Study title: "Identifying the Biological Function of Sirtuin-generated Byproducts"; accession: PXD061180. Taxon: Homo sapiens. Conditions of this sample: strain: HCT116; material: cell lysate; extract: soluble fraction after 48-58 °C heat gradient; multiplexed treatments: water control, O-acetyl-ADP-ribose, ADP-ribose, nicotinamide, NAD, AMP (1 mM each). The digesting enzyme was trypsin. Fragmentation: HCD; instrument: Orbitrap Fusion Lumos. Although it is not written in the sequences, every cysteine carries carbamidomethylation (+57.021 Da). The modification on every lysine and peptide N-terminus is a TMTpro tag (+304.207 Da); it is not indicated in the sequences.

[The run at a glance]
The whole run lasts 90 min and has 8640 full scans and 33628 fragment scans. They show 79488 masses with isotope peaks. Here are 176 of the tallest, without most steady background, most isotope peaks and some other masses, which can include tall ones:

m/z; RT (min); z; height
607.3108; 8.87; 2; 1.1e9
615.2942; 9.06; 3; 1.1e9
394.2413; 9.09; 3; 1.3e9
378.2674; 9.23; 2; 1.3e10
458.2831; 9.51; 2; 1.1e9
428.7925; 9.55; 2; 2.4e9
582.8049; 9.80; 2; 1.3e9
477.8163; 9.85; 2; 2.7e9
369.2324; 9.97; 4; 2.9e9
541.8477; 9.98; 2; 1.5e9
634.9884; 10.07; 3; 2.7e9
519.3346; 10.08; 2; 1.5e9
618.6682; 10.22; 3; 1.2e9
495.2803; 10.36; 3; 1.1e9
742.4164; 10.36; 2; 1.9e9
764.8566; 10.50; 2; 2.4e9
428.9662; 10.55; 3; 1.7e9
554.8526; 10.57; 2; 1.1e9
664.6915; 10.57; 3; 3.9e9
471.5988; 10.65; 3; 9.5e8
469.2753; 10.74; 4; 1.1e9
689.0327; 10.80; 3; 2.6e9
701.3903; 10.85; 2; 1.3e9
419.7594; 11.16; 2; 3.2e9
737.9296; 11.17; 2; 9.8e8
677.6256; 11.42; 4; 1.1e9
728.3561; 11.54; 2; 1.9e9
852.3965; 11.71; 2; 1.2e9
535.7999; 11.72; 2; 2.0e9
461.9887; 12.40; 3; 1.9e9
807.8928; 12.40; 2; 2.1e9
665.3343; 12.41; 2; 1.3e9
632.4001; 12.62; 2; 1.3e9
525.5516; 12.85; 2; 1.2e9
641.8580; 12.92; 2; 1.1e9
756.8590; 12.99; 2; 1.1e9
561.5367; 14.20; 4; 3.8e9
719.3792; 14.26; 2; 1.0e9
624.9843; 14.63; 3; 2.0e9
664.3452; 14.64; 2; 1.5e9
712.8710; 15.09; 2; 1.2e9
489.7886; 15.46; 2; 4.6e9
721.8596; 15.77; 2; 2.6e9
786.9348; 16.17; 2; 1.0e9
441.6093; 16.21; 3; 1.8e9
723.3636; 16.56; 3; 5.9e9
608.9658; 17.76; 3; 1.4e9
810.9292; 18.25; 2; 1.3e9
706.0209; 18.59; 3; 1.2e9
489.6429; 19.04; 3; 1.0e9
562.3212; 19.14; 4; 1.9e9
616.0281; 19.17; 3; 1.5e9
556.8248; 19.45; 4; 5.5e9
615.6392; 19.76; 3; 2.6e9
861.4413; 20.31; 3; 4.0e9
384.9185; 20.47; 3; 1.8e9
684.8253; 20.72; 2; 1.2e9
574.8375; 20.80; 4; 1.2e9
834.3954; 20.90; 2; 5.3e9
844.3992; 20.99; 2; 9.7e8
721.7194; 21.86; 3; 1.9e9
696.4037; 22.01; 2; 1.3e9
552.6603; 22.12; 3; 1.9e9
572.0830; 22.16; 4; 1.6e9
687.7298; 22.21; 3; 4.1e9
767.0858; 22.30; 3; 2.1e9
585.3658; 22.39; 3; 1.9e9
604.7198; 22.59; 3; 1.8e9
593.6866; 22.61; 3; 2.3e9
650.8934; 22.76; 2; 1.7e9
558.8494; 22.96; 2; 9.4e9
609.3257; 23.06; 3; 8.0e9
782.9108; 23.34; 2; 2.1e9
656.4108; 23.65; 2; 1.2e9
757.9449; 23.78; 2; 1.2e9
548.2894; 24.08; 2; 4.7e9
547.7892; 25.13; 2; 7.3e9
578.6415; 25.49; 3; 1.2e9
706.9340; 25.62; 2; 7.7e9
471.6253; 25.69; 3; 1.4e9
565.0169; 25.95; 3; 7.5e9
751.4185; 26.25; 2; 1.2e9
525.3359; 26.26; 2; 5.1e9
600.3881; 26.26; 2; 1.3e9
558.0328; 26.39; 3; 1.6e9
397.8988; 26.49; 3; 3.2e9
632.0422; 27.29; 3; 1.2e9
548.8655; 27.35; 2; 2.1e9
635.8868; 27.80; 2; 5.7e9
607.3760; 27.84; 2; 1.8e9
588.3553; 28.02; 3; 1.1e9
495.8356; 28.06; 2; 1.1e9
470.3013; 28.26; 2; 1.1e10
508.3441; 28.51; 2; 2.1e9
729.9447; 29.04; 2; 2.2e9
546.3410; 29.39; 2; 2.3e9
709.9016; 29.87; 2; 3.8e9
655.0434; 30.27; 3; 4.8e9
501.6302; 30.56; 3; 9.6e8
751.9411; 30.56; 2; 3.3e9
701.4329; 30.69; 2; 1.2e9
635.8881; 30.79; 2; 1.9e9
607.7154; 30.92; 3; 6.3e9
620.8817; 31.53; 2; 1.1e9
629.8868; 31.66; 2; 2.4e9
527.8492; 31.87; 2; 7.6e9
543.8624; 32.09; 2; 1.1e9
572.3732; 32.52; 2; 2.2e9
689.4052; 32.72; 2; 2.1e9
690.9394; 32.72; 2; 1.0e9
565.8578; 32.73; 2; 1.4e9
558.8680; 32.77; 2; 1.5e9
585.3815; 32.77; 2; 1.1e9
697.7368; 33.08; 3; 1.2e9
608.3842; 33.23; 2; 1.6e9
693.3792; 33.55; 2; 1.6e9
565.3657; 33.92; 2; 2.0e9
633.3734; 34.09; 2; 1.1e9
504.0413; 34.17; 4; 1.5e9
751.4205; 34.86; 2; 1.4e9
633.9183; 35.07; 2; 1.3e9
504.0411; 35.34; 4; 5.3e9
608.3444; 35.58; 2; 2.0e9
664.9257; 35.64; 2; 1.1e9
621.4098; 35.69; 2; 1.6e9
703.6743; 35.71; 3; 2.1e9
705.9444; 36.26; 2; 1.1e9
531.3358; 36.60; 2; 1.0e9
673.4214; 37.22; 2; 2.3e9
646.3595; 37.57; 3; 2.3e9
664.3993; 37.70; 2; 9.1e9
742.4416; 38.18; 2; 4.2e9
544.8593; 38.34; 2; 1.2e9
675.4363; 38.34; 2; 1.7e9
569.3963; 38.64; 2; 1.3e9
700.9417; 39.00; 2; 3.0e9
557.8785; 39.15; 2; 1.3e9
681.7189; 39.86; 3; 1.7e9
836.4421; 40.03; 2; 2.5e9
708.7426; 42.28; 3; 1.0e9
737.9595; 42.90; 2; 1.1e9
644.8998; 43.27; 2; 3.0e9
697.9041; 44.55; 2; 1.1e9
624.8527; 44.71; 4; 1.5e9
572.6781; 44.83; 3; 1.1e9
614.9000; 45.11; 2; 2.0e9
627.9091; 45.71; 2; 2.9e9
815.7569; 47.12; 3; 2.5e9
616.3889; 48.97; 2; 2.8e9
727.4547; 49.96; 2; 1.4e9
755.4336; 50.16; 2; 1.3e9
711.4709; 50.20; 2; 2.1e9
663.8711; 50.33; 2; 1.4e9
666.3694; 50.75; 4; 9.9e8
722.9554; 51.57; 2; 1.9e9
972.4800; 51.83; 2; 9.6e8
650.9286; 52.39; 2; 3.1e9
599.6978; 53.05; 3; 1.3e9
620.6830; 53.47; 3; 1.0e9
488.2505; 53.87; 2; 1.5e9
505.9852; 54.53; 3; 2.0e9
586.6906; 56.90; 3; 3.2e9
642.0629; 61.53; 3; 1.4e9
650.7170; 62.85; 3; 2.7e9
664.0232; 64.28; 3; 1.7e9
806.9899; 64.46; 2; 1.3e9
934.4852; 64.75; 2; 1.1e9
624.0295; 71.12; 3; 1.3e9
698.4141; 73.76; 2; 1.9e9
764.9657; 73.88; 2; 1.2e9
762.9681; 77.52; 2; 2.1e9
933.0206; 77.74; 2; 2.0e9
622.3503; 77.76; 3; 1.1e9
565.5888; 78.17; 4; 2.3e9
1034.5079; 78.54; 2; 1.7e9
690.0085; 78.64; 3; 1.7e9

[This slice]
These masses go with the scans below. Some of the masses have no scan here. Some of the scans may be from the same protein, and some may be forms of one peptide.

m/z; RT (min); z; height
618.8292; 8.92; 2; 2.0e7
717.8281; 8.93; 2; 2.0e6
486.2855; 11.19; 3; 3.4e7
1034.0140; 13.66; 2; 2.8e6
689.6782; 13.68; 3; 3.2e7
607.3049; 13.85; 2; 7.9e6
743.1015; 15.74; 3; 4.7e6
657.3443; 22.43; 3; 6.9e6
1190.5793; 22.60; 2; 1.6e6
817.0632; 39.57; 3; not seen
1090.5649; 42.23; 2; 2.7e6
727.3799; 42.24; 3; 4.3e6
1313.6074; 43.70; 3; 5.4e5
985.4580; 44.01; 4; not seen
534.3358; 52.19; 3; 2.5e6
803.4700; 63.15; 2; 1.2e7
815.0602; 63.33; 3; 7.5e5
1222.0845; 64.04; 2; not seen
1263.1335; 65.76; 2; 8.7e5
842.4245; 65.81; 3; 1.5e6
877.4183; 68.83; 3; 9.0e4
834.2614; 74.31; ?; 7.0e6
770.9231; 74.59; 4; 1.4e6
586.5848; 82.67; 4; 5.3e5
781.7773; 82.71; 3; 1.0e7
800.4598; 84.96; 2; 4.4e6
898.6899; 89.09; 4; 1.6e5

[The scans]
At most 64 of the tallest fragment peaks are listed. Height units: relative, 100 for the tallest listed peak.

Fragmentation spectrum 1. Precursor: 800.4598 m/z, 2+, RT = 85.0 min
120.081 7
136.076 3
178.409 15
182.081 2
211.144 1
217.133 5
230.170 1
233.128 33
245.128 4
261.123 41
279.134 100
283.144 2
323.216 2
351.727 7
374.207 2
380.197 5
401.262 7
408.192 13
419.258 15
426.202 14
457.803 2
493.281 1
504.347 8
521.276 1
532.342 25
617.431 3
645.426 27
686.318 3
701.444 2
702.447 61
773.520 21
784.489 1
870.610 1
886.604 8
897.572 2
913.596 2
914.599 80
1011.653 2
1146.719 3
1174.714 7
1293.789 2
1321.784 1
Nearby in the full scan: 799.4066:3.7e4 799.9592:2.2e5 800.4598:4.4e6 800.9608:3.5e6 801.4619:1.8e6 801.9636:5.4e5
Assigned peaks:
ion	m/z
imm F	120.08
imm Y	136.08
y1	182.08
internal IP	211.14
internal FP-CO	217.13
internal FP	245.13
y2-H2O	261.12
y2	279.13
internal IPY	374.21
y3-H2O	408.19
b1	419.26
y3	426.20
a2	504.35
internal IPYF	521.28
b2	532.34
a3	617.43
b3	645.43
y5	686.32
b4	702.45
b5-NH3	784.49
a6	886.60
b6-NH3	897.57
b6	914.60
b7	1011.65
a8	1146.72
b8	1174.71
a9	1293.79
b9	1321.78
Peptide candidates:
#1 NIIGVIPYFPY | 99%
Source protein: Phosphoribosyl pyrophosphate synthase-associated protein 1 (PRPSAP1, Q14558)

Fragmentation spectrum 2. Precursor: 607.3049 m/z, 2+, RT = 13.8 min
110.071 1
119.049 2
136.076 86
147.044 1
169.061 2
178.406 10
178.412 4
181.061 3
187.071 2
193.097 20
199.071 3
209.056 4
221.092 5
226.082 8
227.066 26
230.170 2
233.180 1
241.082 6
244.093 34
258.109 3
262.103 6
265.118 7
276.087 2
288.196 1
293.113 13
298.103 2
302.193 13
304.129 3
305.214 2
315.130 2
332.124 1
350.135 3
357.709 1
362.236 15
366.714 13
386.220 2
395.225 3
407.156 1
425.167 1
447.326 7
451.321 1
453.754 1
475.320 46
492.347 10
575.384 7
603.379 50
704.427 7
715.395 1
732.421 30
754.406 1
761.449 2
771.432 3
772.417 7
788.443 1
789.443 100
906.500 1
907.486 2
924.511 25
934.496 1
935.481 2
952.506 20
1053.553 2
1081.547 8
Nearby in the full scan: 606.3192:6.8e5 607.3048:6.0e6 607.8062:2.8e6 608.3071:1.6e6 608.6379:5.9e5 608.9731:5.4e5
Assigned peaks:
ion	m/z
imm Y	136.08
internal EG-H2O	169.06
internal EG	187.07
internal GY-CO	193.10
internal GY	221.09
y2-H2O	244.09
internal QE	258.11
y2	262.10
internal YE-CO	265.12
internal YE	293.11
whole tag	305.21
internal QEG	315.13
internal EGY-H2O	332.12
internal EGY	350.14
b1	362.24
y3-H2O	407.16
y3	425.17
a2	447.33
b2	475.32
a3	575.38
b3	603.38
a4	704.43
b4-NH3	715.40
b4	732.42
a5	761.45
b5-H2O	771.43
b5-NH3	772.42
b5	789.44
a6	924.51
b6-H2O	934.50
b6-NH3	935.48
b6	952.51
a7	1053.55
b7	1081.55
Peptide candidates:
#1 GLQEGYEN | 99%
Source protein: (E3-independent) E2 ubiquitin-conjugating enzyme (UBE2O, Q9C0C9)

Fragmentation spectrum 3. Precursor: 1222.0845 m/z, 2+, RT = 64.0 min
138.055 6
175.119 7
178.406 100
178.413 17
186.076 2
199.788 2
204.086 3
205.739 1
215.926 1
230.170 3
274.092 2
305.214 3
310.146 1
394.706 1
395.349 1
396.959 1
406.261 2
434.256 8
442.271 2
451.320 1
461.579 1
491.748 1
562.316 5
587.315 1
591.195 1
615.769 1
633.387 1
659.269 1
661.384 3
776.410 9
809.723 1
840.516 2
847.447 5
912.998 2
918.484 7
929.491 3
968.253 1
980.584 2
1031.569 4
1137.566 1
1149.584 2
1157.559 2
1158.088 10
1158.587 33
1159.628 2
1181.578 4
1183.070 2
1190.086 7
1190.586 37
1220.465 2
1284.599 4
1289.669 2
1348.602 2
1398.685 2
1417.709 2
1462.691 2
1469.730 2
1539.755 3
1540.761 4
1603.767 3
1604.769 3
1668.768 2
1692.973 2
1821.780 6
Assigned peaks:
ion	m/z
y1	175.12
whole tag	305.21
a1	406.26
b1	434.26
b2	562.32
y5-CH4SO	587.32
a3	633.39
b3	661.38
b4	776.41
b5	847.45
b6	918.48
b7	1031.57
b9	1159.63
parent-CH4SO(2+)	1190.09
y12-CH4SO	1348.60
b11	1417.71
y15-CH4SO	1603.77
y15-CH4SO 13C	1604.77
Peptide candidates:
#1 EQVDAALGAEEM(ox)VEM(ox)LTDR | 99%
Source protein: Dynactin subunit 1 (DCTN1, Q14203)

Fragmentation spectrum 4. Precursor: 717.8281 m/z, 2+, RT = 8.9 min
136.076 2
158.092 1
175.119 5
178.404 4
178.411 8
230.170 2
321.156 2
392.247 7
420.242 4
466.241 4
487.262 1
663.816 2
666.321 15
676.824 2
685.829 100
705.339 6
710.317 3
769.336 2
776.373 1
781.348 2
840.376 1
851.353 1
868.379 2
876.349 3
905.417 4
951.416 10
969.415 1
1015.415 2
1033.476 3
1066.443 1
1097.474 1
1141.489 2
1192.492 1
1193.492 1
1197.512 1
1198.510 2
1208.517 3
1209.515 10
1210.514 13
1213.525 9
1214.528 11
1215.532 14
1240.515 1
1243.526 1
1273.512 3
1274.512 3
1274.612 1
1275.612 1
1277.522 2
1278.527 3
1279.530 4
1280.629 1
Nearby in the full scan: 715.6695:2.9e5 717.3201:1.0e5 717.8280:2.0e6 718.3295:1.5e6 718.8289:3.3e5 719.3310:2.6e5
Assigned peaks:
ion	m/z
imm Y	136.08
y1-NH3	158.09
y1	175.12
y2-NH3	321.16
a1	392.25
b1	420.24
y3	466.24
y5	666.32
parent-CH4SO(2+)	685.83
b4-CH4SO	705.34
b4	769.34
b5-CH4SO	776.37
y6	781.35
b5	840.38
y7-NH3	851.35
y7	868.38
b6-CH4SO	905.42
y8-CH4SO	951.42
b6	969.42
y8	1015.42
b7-CH4SO	1033.48
b7	1097.47
Peptide candidates:
#1 DM(ox)SDAEQYR | 99%
Source protein: Histone acetyltransferase type B catalytic subunit (HAT1, O14929)

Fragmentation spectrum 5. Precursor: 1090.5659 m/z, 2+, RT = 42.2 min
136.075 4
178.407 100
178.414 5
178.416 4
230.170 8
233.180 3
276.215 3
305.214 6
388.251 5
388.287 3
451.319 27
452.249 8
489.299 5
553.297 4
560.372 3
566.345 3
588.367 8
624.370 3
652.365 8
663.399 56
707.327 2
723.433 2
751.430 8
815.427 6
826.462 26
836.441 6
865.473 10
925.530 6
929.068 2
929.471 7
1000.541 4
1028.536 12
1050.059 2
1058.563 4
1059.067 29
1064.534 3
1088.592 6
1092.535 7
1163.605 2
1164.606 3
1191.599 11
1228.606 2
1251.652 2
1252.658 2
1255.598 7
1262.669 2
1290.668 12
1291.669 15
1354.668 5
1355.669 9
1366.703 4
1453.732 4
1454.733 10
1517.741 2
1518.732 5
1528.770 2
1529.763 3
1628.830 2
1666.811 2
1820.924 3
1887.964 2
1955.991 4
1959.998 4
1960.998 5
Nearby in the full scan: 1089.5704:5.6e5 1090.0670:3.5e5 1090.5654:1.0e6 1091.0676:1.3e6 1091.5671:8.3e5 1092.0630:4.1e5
Assigned peaks:
ion	m/z
imm Y	136.08
whole tag	305.21
y1	451.32
b1	452.25
b2-CH4SO	489.30
b2	553.30
y2	566.35
b3-CH4SO	588.37
a3	624.37
b3	652.37
y3	663.40
b4-CH4SO	751.43
b4	815.43
y4	826.46
b5-CH4SO	865.47
y5	925.53
b5	929.47
b6-CH4SO	1028.54
parent-CH4SO(2+)	1058.56
a6	1064.53
y6	1088.59
b6	1092.54
b7-CH4SO	1191.60
y7	1251.65
y7 13C	1252.66
b7	1255.60
b8-CH4SO	1290.67
b8-CH4SO 13C	1291.67
b8	1354.67
b9-CH4SO	1453.73
b9	1517.74
y9	1528.77
Peptide candidates:
#1 M(ox)TVYNYYVYPDK | 99%
Source protein: Histone acetyltransferase type B catalytic subunit (HAT1, O14929)

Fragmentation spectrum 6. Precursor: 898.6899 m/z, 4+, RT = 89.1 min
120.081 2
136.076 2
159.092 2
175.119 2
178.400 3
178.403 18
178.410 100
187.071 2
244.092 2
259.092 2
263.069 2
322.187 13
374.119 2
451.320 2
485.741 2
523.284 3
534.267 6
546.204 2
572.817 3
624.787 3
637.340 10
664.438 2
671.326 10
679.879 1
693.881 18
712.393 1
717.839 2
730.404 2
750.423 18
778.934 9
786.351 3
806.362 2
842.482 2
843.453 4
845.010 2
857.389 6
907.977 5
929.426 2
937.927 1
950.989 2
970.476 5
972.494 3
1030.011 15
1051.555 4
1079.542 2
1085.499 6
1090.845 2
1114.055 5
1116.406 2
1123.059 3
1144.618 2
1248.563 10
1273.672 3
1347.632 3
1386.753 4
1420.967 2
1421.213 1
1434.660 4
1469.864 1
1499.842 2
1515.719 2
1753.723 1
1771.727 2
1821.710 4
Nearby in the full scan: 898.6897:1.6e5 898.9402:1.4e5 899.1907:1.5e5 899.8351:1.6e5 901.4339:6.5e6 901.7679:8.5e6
Assigned peaks:
ion	m/z
imm F	120.08
imm Y	136.08
y1	175.12
internal GE	187.07
internal EE	259.09
y2	322.19
internal EED	374.12
y8(2+)	485.74
b7(2+)	523.28
y4	534.27
b8(2+)	572.82
y10(2+)	624.79
b9(2+)	637.34
y5	671.33
b10(2+)	693.88
y12(2+)	717.84
b11(2+)	750.42
b12(2+)	778.93
y6	786.35
b13(2+)	843.45
y7	857.39
b14(2+)	907.98
y8	970.48
b15(2+)	972.49
b16(2+)	1030.01
b17(2+)	1079.54
y9	1085.50
b18-H2O(2+)	1114.06
b18(2+)	1123.06
b8	1144.62
y10	1248.56
b9	1273.67
y11	1347.63
b10	1386.75
y12	1434.66
b11	1499.84
y13-H2O	1515.72
Peptide candidates:
#1 LRPSGDDVELIGEEEDVSVYDIADHPDFR | 99%
Source protein: (E3-independent) E2 ubiquitin-conjugating enzyme (UBE2O, Q9C0C9)

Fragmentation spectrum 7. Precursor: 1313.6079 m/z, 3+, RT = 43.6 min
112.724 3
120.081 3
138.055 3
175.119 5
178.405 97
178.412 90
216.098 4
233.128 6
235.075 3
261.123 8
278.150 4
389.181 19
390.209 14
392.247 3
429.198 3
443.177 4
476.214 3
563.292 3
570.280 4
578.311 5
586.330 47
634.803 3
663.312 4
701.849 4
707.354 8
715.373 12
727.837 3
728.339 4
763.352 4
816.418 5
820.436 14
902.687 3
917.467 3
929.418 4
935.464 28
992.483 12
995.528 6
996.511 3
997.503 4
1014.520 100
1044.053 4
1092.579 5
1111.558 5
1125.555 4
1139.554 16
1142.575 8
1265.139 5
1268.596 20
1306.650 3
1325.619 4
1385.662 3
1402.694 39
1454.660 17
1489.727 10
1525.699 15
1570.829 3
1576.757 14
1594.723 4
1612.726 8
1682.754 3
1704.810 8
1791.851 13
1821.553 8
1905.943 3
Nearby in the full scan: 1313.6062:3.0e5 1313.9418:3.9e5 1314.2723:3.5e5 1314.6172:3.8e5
Assigned peaks:
ion	m/z
imm F	120.08
y1	175.12
internal SQ	216.10
internal PY-CO	233.13
internal SM(ox)	235.08
internal PY	261.12
internal PYQ	389.18
y3	390.21
b1	392.25
internal GEEL	429.20
internal SPYQ	476.21
b3	578.31
y5	586.33
y12(2+)	701.85
b4	707.35
y6	715.37
y7	816.42
b5	820.44
y8	917.47
b6	935.46
b7	992.48
y9-H2O	996.51
y9-NH3	997.50
y9	1014.52
a8	1111.56
y10-NH3	1125.56
b8	1139.55
y10	1142.58
b9	1268.60
b10	1325.62
y12-NH3	1385.66
y12	1402.69
b11	1454.66
y13	1489.73
b12	1525.70
y14	1576.76
b13-H2O	1594.72
b13	1612.73
y16	1704.81
y17	1791.85
Peptide candidates:
#1 SGEELDGFEGEASSTSM(ox)ISGASSPYQPTTEPVSQR | 99%
Source protein: CKLF-like MARVEL transmembrane domain-containing protein 4 (CMTM4, Q8IZR5)

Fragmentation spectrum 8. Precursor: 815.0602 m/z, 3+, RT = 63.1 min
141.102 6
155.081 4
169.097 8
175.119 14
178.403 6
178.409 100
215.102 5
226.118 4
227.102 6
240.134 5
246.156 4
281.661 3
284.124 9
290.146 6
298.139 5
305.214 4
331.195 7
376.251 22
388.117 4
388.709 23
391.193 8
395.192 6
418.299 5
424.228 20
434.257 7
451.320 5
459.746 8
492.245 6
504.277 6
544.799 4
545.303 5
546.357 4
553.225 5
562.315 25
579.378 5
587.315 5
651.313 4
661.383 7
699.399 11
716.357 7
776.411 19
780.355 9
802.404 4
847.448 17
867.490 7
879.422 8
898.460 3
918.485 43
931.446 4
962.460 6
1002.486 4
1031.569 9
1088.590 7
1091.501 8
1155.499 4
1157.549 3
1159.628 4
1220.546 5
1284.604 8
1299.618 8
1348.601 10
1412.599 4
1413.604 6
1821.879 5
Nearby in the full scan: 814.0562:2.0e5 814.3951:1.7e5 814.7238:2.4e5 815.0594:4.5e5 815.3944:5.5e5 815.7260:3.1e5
The same neutral mass as scan 3, in a different charge state. Recurring here: that scan's b2, b3, b4, b5, b6, b7, b9 and y1.
Assigned peaks:
ion	m/z
y1	175.12
y2	290.15
whole tag	305.21
y3	391.19
b1	434.26
y4	504.28
b2	562.32
y5-CH4SO	587.32
y5	651.31
b3	661.38
y6-CH4SO	716.36
b4	776.41
y6	780.36
b5	847.45
y7	879.42
b6	918.49
y8-CH4SO	962.46
b7	1031.57
b8	1088.59
y9-CH4SO	1091.50
y9	1155.50
b9	1159.63
y10-CH4SO	1220.55
y12-CH4SO	1348.60
y12	1412.60
y12 13C	1413.60
Peptide candidates:
#1 EQVDAALGAEEM(ox)VEM(ox)LTDR | 99%
Source protein: Dynactin subunit 1 (DCTN1, Q14203)

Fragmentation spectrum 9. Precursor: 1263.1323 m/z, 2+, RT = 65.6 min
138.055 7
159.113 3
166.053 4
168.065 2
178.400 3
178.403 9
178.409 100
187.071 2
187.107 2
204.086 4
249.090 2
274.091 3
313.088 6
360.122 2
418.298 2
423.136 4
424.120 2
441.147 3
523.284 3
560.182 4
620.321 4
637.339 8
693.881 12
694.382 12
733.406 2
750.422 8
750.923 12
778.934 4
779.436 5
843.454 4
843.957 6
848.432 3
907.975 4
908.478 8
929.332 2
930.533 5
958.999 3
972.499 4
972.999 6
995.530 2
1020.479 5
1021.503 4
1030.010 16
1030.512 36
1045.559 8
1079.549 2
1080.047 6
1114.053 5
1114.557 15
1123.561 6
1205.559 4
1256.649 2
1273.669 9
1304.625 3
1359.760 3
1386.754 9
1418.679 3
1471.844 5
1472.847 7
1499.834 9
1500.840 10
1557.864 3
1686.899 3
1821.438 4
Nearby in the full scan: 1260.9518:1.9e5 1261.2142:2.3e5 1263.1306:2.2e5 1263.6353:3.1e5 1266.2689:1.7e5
Compared with scan 6, the neutral mass is about 1066.48 Da lighter. Shared peaks include scan 6's b11, b11(2+), b12(2+), b13(2+), b14(2+), b15(2+), b16(2+) and b17(2+).
Assigned peaks:
ion	m/z
b1	418.30
b10(2+)	693.88
b10(2+) 13C	694.38
b11(2+)	750.42
b11(2+) 13C	750.92
b12(2+)	778.93
b12(2+) 13C	779.44
b13(2+)	843.45
b13(2+) 13C	843.96
b14(2+)	907.98
b14(2+) 13C	908.48
b6	930.53
b15(2+)	972.50
b15(2+) 13C	973.00
b16-NH3(2+)	1021.50
b16(2+)	1030.01
b16(2+) 13C	1030.51
b7	1045.56
b17(2+)	1079.55
b17(2+) 13C	1080.05
b18-H2O(2+)	1114.05
b18-NH3(2+)	1114.56
b9-NH3	1256.65
b9	1273.67
b10	1386.75
a11	1471.84
a11 13C	1472.85
b11	1499.83
b11 13C	1500.84
Peptide candidates:
#1 LRPSGDDVELIGEEEDVSVY | 99%
Source protein: (E3-independent) E2 ubiquitin-conjugating enzyme (UBE2O, Q9C0C9)

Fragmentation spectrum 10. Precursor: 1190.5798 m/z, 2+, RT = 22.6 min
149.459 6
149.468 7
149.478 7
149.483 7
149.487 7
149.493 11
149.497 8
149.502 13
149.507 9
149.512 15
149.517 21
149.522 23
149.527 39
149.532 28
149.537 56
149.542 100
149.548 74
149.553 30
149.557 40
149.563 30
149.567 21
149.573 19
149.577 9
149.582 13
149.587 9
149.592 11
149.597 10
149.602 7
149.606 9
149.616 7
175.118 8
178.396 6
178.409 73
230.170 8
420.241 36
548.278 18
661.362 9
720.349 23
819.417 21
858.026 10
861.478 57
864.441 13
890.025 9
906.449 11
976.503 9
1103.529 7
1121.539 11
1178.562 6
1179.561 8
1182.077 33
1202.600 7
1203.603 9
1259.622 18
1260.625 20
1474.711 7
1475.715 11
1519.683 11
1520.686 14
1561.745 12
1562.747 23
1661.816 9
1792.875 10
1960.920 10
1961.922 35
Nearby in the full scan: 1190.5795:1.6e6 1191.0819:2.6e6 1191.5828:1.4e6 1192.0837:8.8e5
Assigned peaks:
ion	m/z
y1	175.12
b1	420.24
y5	548.28
y6	661.36
b5	720.35
b6	819.42
y8	861.48
b7	906.45
y9	976.50
b9-H2O	1103.53
b9	1121.54
b10	1178.56
b10 13C	1179.56
parent-NH3(2+)	1182.08
y11	1202.60
y11 13C	1203.60
y12	1259.62
y12 13C	1260.63
y14	1474.71
y14 13C	1475.72
b13	1519.68
b13 13C	1520.69
y15	1561.75
y20	1960.92
Peptide candidates:
#1 DGGGEVSSQGPEDSLLGTQSR | 99%
Source protein: GEM-interacting protein (GMIP, Q9P107)

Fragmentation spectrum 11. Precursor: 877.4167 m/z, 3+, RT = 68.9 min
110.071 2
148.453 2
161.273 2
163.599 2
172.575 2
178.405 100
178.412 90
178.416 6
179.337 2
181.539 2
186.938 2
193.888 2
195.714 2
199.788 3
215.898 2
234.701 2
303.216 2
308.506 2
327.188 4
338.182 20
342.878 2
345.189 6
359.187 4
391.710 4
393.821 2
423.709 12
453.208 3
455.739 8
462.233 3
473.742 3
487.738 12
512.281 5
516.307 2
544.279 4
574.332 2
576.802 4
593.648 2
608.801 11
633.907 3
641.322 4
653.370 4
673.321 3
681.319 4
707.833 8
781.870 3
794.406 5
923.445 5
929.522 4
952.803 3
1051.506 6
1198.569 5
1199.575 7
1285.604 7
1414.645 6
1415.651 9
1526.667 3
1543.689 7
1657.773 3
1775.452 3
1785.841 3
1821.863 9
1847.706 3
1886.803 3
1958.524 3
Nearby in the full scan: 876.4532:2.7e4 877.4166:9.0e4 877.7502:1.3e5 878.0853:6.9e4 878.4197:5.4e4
Assigned peaks:
ion	m/z
imm H	110.07
y2	338.18
b3(2+)	359.19
b4(2+)	423.71
y3	453.21
b5(2+)	487.74
b2-CH4SO	516.31
b6(2+)	544.28
b7(2+)	608.80
b3-CH4SO	653.37
b8(2+)	673.32
y5	681.32
y11(2+)	707.83
y6	794.41
y7	923.45
y8	1051.51
y9	1198.57
b7-NH3	1199.58
y10	1285.60
y11	1414.65
b9-NH3	1415.65
y12-NH3	1526.67
y12	1543.69
Peptide candidates:
#1 M(ox)QHEQLEESFQELVEDYR | 99%
Source protein: Histone acetyltransferase type B catalytic subunit (HAT1, O14929)

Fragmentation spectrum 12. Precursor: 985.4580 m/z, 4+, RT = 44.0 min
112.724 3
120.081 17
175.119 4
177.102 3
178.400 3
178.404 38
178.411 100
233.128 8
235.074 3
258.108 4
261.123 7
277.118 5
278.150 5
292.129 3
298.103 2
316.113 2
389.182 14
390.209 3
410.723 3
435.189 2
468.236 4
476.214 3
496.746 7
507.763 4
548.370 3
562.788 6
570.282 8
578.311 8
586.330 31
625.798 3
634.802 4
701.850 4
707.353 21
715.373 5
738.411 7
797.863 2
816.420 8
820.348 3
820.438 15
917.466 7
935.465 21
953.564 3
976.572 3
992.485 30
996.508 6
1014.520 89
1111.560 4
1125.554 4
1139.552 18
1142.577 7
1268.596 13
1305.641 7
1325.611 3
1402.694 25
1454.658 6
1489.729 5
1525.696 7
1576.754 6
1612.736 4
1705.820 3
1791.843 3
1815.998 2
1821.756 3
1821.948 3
Same neutral mass as scan 7, in a different charge state and at about the same time. Shared peaks include scan 7's y8, y9, y10, y12, y12(2+), y13, y14 and y17.
Assigned peaks:
ion	m/z
imm F	120.08
y1	175.12
internal PY-CO	233.13
internal SM(ox)	235.07
internal GEA	258.11
internal PY	261.12
internal FE	277.12
internal YQ	292.13
internal GEE-H2O	298.10
internal GEE	316.11
internal PYQ	389.18
y3	390.21
internal SM(ox)IS	435.19
internal SPYQ	476.21
y9(2+)	507.76
y10-H2O(2+)	562.79
b3	578.31
y5	586.33
y12(2+)	701.85
b4	707.35
y6	715.37
y7	816.42
b5	820.44
y8	917.47
b6	935.47
b7	992.49
y9-H2O	996.51
y9	1014.52
a8	1111.56
y10-NH3	1125.55
b8	1139.55
y10	1142.58
b9	1268.60
y11	1305.64
b10	1325.61
y12	1402.69
b11	1454.66
y13	1489.73
b12	1525.70
y14	1576.75
b13	1612.74
y17	1791.84
Peptide candidates:
#1 SGEELDGFEGEASSTSM(ox)ISGASSPYQPTTEPVSQR | 99%
Source protein: CKLF-like MARVEL transmembrane domain-containing protein 4 (CMTM4, Q8IZR5)

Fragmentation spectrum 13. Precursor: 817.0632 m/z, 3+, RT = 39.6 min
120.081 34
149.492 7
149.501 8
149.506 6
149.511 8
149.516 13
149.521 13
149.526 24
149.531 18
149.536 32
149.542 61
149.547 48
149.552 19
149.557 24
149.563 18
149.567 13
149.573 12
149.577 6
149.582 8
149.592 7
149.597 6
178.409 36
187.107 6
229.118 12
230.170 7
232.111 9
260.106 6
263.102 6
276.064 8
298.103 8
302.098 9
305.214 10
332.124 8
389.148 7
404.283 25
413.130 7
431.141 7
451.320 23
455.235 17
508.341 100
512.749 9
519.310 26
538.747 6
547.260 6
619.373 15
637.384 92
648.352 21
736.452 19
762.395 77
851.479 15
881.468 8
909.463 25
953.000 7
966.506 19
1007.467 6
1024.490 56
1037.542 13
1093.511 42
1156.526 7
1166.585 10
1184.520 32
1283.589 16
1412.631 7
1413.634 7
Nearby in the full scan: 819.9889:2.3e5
Assigned peaks:
ion	m/z
imm F	120.08
internal VE	229.12
internal CV-CO	232.11
internal CV	260.11
internal FD	263.10
internal DC	276.06
internal ADD	302.10
whole tag	305.21
internal CVE	389.15
b1	404.28
internal EADD	431.14
y1	451.32
y2	508.34
b2	519.31
y3-H2O	619.37
y3	637.38
b3	648.35
y4	736.45
b4	762.40
y5	851.48
a5	881.47
b5	909.46
y6	966.51
b6-NH3	1007.47
b6	1024.49
y7	1037.54
a7	1156.53
y8	1166.59
b7	1184.52
b8	1283.59
b9	1412.63
b9 13C	1413.63
Peptide candidates:
#1 VDENFDCVEADDVEGK | 99%
Source protein: Histone acetyltransferase type B catalytic subunit (HAT1, O14929)

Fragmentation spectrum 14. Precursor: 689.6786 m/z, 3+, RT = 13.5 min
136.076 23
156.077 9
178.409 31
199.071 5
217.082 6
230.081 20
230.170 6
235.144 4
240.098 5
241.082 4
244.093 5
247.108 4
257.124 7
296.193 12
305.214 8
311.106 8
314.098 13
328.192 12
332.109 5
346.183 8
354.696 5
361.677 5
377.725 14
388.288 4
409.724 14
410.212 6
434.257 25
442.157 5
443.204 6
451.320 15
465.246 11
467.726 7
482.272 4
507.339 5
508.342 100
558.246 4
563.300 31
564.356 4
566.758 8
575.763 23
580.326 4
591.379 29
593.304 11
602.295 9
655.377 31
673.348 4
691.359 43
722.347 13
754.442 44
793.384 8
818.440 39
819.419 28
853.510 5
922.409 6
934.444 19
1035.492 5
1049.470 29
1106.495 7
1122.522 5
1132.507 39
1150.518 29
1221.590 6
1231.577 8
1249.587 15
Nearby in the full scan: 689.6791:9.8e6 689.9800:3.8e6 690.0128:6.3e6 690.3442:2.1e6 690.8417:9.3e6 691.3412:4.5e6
Assigned peaks:
ion	m/z
imm Y	136.08
internal DT-H2O	199.07
internal DT	217.08
internal QD	244.09
internal QQ	257.12
y3-CH4SO(2+)	296.19
whole tag	305.21
internal YM(ox)	311.11
internal DDT-H2O	314.10
y3(2+)	328.19
internal DDT	332.11
y4-CH4SO(2+)	377.73
y4(2+)	409.72
b1	434.26
y1	451.32
y2	508.34
b2	563.30
y3-CH4SO	591.38
y3	655.38
b3-H2O	673.35
b3	691.36
y4-CH4SO	754.44
y4	818.44
b4	819.42
y5-CH4SO	853.51
b5	934.44
b6	1049.47
a7	1122.52
b7-H2O	1132.51
b7	1150.52
a8	1221.59
b8-H2O	1231.58
b8	1249.59
Peptide candidates:
#1 EEQQDDTVYM(ox)GK | 99%
Source protein: Dynactin subunit 1 (DCTN1, Q14203)

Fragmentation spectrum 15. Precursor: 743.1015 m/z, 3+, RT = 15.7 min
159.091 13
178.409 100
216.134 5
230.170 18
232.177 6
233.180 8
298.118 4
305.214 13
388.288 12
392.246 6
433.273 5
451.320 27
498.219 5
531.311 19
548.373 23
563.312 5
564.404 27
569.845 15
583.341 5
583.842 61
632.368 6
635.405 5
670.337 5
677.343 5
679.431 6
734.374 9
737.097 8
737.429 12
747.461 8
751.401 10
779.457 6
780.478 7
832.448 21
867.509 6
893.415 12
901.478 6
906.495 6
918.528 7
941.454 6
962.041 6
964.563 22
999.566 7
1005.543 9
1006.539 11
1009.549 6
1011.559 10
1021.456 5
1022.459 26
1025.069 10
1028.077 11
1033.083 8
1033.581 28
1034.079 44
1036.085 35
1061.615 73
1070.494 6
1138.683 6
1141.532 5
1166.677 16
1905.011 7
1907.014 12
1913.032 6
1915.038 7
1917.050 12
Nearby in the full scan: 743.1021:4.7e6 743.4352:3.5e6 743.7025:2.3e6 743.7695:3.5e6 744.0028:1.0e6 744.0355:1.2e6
Assigned peaks:
ion	m/z
whole tag	305.21
b1	392.25
y1	451.32
internal PPSTD	498.22
y7(2+)	531.31
b3	563.31
y2	564.40
b6(2+)	583.84
b7(2+)	632.37
y3	679.43
b5	734.37
parent-H2O(3+)	737.10
parent-NH3(3+)	737.43
y8(2+)	747.46
y4	780.48
b11(2+)	832.45
y5	867.51
y12(2+)	918.53
y6	964.56
y7	1061.62
a6	1138.68
b6	1166.68
Peptide candidates:
#1 SGNGNKPPSTDLK | 99%
Source protein: Ras-related protein Rab-13 (RAB13, P51153)

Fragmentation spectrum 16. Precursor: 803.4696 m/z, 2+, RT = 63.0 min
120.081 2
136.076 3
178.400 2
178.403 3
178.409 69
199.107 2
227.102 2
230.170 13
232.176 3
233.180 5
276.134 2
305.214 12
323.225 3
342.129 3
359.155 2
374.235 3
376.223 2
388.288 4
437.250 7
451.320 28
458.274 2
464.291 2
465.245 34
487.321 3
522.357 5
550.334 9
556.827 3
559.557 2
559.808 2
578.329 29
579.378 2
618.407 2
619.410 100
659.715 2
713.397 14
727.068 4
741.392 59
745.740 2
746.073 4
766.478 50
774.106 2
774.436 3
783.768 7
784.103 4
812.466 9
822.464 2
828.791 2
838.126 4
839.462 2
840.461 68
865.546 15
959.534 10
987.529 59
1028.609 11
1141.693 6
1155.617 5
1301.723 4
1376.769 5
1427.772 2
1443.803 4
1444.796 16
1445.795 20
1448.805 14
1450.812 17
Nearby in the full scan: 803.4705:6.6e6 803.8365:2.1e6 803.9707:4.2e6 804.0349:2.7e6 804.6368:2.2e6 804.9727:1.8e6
Assigned peaks:
ion	m/z
imm F	120.08
imm Y	136.08
whole tag	305.21
internal LYV	376.22
a1	437.25
y1	451.32
b1	465.25
y2	522.36
a2	550.33
b2	578.33
y3	619.41
a3	713.40
b3	741.39
y4	766.48
a4	812.47
b4	840.46
y5	865.55
a5	959.53
b5	987.53
y6	1028.61
y7	1141.69
b7	1155.62
Peptide candidates:
#1 CLYVFPAK | 99%
Source protein: (E3-independent) E2 ubiquitin-conjugating enzyme (UBE2O, Q9C0C9)

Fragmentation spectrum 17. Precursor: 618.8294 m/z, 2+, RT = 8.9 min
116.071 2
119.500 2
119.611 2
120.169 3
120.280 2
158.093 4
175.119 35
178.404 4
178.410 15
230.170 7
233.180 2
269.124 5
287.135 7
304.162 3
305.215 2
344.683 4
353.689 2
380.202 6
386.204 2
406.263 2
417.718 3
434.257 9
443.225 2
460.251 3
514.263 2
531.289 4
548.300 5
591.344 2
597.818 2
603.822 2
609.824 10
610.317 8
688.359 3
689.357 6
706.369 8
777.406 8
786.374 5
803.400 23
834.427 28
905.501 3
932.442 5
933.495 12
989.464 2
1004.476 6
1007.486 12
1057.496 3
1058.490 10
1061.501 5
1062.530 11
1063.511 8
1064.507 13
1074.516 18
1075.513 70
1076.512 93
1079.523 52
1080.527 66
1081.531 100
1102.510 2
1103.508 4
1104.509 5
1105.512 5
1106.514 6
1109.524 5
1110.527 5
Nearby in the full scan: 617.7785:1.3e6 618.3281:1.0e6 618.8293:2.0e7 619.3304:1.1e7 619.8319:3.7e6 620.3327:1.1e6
Assigned peaks:
ion	m/z
y1-NH3	158.09
y1	175.12
y2-NH3	287.14
y2	304.16
whole tag	305.22
y3-NH3	386.20
a1	406.26
b1	434.26
y4-NH3	443.23
y4	460.25
y5-NH3	514.26
y5	531.29
b2	548.30
a3	591.34
parent-H2O(2+)	609.82
parent-NH3(2+)	610.32
b4-H2O	688.36
y7	689.36
b4	706.37
b5	777.41
y8-NH3	786.37
y8	803.40
b6	834.43
a7	905.50
b7	933.50
b8	1062.53
Peptide candidates:
#1 ENASAGVER | 99%
Source protein: Ras-related protein Rab-13 (RAB13, P51153)

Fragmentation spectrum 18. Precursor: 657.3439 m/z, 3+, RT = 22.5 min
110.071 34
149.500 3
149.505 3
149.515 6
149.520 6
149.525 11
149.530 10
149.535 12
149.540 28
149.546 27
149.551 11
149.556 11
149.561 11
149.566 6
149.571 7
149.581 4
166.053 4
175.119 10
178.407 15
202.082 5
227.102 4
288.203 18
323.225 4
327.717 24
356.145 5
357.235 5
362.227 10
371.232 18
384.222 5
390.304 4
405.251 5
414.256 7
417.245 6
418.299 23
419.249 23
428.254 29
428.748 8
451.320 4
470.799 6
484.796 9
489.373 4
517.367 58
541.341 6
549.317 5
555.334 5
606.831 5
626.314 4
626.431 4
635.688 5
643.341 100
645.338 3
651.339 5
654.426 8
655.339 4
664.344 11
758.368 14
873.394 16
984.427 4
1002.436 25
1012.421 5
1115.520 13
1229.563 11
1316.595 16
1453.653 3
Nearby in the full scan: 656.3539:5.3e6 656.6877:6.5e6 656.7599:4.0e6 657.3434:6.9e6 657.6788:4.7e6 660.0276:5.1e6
Assigned peaks:
ion	m/z
imm H	110.07
y1	175.12
internal SN	202.08
internal PE	227.10
y2	288.20
b3(2+)	327.72
internal PEE	356.15
b4-H2O(2+)	362.23
b4(2+)	371.23
a1	390.30
y3	417.25
b1	418.30
b5-H2O(2+)	419.25
b5(2+)	428.25
b6(2+)	484.80
a2	489.37
b2	517.37
b7(2+)	549.32
b8(2+)	606.83
y5-NH3	626.31
a3	626.43
y5	643.34
parent-H2O(3+)	651.34
b3	654.43
b9-H2O(2+)	655.34
b9(2+)	664.34
y6	758.37
y7	873.39
y8-H2O	984.43
y8	1002.44
y9	1115.52
y10	1229.56
y11	1316.60
y12	1453.65
Peptide candidates:
#1 LVHSNLEDDPEEIR | 99%
Source protein: Intraflagellar transport protein 22 homolog (IFT22, Q9H7X7)

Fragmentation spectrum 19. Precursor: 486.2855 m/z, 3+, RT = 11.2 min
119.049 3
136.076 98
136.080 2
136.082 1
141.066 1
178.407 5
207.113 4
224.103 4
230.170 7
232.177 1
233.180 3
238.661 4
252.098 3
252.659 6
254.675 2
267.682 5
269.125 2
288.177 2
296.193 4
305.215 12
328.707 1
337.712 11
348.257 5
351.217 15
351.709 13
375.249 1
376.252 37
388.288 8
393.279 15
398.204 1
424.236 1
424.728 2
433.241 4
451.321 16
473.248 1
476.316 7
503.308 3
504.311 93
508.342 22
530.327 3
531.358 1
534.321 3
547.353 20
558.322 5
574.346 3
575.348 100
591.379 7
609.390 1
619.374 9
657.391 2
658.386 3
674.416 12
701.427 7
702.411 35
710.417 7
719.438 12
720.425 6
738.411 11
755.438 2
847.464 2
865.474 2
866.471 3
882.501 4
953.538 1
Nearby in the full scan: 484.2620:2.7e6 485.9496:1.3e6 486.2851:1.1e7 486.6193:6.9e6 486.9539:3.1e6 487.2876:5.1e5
Assigned peaks:
ion	m/z
whole tag	305.22
y5-NH3(2+)	433.24
y1	451.32
a2	476.32
b2	504.31
a3	547.35
b3-NH3	558.32
b3	575.35
y3-NH3	619.37
b4-NH3	657.39
b4	674.42
y4-CH4SO	719.44
y5-NH3	865.47
y5	882.50
y6	953.54
Peptide candidates:
#1 QAAVM(ox)GQK | 80%
#2 QAAVM(ox)QGK | 10%
Source protein: Semenogelin-2 (SEMG2, Q02383) (or a close relative), if the peptide is right

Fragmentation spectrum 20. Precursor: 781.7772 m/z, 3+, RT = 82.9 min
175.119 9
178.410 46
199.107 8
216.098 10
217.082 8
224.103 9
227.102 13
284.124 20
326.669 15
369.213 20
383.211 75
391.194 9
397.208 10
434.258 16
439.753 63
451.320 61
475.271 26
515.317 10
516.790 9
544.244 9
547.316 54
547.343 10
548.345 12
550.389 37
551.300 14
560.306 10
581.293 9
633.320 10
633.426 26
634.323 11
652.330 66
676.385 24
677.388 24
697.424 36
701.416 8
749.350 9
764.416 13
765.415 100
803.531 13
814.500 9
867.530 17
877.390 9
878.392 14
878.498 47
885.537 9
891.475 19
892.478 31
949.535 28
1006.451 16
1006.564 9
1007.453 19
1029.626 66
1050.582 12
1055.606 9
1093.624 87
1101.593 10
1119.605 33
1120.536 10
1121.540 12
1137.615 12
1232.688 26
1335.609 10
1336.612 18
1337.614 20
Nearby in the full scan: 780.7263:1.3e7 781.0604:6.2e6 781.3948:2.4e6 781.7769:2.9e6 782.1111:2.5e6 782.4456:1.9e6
Assigned peaks:
ion	m/z
internal PE-CO	199.11
internal PE	227.10
internal PEG	284.12
internal LPEG	397.21
b1	434.26
y1	451.32
y7-CH4SO(2+)	515.32
internal PEGIM(ox)	544.24
y7(2+)	547.32
y2	550.39
b2	581.29
y3-CH4SO	633.43
b3-H2O	634.32
b3	652.33
y3	697.42
b4-CH4SO	701.42
b4	765.42
y5-CH4SO	803.53
b5-CH4SO	814.50
y5	867.53
b5	878.50
b6-CH4SO	885.54
b6	949.54
y7-CH4SO	1029.63
b7	1050.58
y7	1093.62
b8-H2O	1119.61
b8	1137.62
b9-H2O	1232.69
Peptide candidates:
#1 EM(ox)ALLATSLPEGIM(ox)VK | 99%
Source protein: (E3-independent) E2 ubiquitin-conjugating enzyme (UBE2O, Q9C0C9)

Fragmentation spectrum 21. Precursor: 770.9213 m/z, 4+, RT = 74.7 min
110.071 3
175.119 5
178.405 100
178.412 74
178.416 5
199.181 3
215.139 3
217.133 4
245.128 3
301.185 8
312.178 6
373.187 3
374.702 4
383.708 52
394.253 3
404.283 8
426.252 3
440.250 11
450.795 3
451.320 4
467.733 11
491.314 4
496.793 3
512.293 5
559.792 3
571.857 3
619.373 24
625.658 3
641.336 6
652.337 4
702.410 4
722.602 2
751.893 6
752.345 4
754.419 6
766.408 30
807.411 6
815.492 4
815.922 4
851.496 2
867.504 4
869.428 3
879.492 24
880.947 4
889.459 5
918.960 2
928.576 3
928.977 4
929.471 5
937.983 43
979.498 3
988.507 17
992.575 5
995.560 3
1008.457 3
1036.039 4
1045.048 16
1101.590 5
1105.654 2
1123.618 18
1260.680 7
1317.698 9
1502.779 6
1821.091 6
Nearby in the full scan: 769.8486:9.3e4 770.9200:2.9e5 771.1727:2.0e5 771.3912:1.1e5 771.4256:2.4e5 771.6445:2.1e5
Assigned peaks:
ion	m/z
imm H	110.07
y1	175.12
internal LT	215.14
internal PF-CO	217.13
internal PF	245.13
y2	312.18
internal PFQ	373.19
b1	404.28
b2	491.31
y4	512.29
b3	619.37
y17(3+)	625.66
y5	641.34
b4-CH4SO	702.41
y14(2+)	751.89
y6	754.42
b4	766.41
y15-NH3(2+)	807.41
b5-CH4SO	815.49
y15(2+)	815.92
a5	851.50
y7	867.50
b5	879.49
y16-NH3(2+)	880.95
y16(2+)	889.46
b6-CH4SO	928.58
y17-H2O(2+)	928.98
y17-NH3(2+)	929.47
y17(2+)	937.98
y18-H2O(2+)	979.50
y18(2+)	988.51
b6	992.58
y8	995.56
y19-H2O(2+)	1036.04
y19(2+)	1045.05
y20(2+)	1101.59
b7	1105.65
y10	1123.62
y11	1260.68
y12	1317.70
y14	1502.78
Peptide candidates:
#1 VSQM(ox)LILTPFQGQGHGAQLLETVHR | 99%
Source protein: Histone acetyltransferase type B catalytic subunit (HAT1, O14929)

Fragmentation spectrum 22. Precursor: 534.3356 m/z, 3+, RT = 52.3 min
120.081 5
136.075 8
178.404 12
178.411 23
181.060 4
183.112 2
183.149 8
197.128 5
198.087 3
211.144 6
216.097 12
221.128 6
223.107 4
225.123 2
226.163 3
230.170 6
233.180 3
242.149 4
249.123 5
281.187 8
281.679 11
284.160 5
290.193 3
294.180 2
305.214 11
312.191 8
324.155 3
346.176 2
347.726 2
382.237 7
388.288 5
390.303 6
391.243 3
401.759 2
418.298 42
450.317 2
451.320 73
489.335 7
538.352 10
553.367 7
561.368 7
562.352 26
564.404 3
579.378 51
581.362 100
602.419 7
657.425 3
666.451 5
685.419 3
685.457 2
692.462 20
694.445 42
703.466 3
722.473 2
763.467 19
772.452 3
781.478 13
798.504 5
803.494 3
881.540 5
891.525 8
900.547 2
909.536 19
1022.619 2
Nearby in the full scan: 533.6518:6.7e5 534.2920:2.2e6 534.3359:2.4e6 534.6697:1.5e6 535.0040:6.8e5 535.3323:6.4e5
Assigned peaks:
ion	m/z
imm Y	136.08
internal SQ-H2O	198.09
internal SQ	216.10
y1(2+)	226.16
internal QL	242.15
y2-NH3(2+)	281.68
y2(2+)	290.19
whole tag	305.21
a1	390.30
b1	418.30
y1	451.32
a2	553.37
y2-H2O	561.37
y2-NH3	562.35
y2	579.38
b2	581.36
a3	666.45
y3	692.46
b3	694.45
b4-H2O	763.47
b4	781.48
y4-NH3	803.49
a5	881.54
b5-H2O	891.53
b5	909.54
b6	1022.62
Peptide candidates:
#1 LYISQLQK | 99%
Source protein: Breast cancer metastasis-suppressor 1-like protein (BRMS1L, Q5PSV4)

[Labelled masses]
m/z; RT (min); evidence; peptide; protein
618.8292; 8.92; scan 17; ENASAGVER; RAB13
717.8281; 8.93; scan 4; DM(ox)SDAEQYR; HAT1
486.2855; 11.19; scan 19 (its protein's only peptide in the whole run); QAAVM(ox)GQK (uncertain); SEMG2 (or a close relative), if the peptide is right (rests on one peptide)
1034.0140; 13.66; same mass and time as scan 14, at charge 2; EEQQDDTVYM(ox)GK; DCTN1
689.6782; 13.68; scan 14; EEQQDDTVYM(ox)GK; DCTN1
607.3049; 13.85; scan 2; GLQEGYEN; UBE2O
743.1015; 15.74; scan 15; SGNGNKPPSTDLK; RAB13
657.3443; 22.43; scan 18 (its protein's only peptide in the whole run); LVHSNLEDDPEEIR; IFT22 (rests on one peptide)
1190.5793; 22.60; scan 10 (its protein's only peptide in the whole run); DGGGEVSSQGPEDSLLGTQSR; GMIP (rests on one peptide)
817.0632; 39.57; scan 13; VDENFDCVEADDVEGK; HAT1
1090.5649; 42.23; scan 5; M(ox)TVYNYYVYPDK; HAT1
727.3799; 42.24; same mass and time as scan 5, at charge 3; M(ox)TVYNYYVYPDK; HAT1
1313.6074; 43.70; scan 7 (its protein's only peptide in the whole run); SGEELDGFEGEASSTSM(ox)ISGASSPYQPTTEPVSQR; CMTM4 (rests on one peptide)
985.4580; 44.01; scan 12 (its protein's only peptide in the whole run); SGEELDGFEGEASSTSM(ox)ISGASSPYQPTTEPVSQR; CMTM4 (rests on one peptide)
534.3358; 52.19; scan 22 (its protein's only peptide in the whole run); LYISQLQK; BRMS1L (rests on one peptide)
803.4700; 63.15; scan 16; CLYVFPAK; UBE2O
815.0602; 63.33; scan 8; EQVDAALGAEEM(ox)VEM(ox)LTDR; DCTN1
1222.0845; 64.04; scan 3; EQVDAALGAEEM(ox)VEM(ox)LTDR; DCTN1
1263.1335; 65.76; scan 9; LRPSGDDVELIGEEEDVSVY; UBE2O
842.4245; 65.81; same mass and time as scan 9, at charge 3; LRPSGDDVELIGEEEDVSVY; UBE2O
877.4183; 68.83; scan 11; M(ox)QHEQLEESFQELVEDYR; HAT1
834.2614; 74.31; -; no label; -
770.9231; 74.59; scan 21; VSQM(ox)LILTPFQGQGHGAQLLETVHR; HAT1
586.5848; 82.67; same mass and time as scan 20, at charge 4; EM(ox)ALLATSLPEGIM(ox)VK; UBE2O
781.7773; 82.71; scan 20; EM(ox)ALLATSLPEGIM(ox)VK; UBE2O
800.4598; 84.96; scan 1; NIIGVIPYFPY; PRPSAP1
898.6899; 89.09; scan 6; LRPSGDDVELIGEEEDVSVYDIADHPDFR; UBE2O

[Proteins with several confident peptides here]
- Scans 2, 6, 9, 16 and 20: 5 peptides of (E3-independent) E2 ubiquitin-conjugating enzyme (UBE2O, Q9C0C9). These scans cover residues 353-360, 624-652, 961-976 and 1089-1096 of its 1292 residues.
- Scans 3, 8 and 14: 2 peptides of Dynactin subunit 1 (DCTN1, Q14203). These scans cover residues 428-446 and 1236-1247 of its 1278 residues.
- Scans 4, 5, 11, 13 and 21: 5 peptides of Histone acetyltransferase type B catalytic subunit (HAT1, O14929). These scans cover residues 95-110, 222-233, 238-262, 341-349 and 393-410 of its 419 residues.
- Scans 15 and 17: 2 peptides of Ras-related protein Rab-13 (RAB13, P51153). These scans cover residues 108-116 and 178-190 of its 203 residues.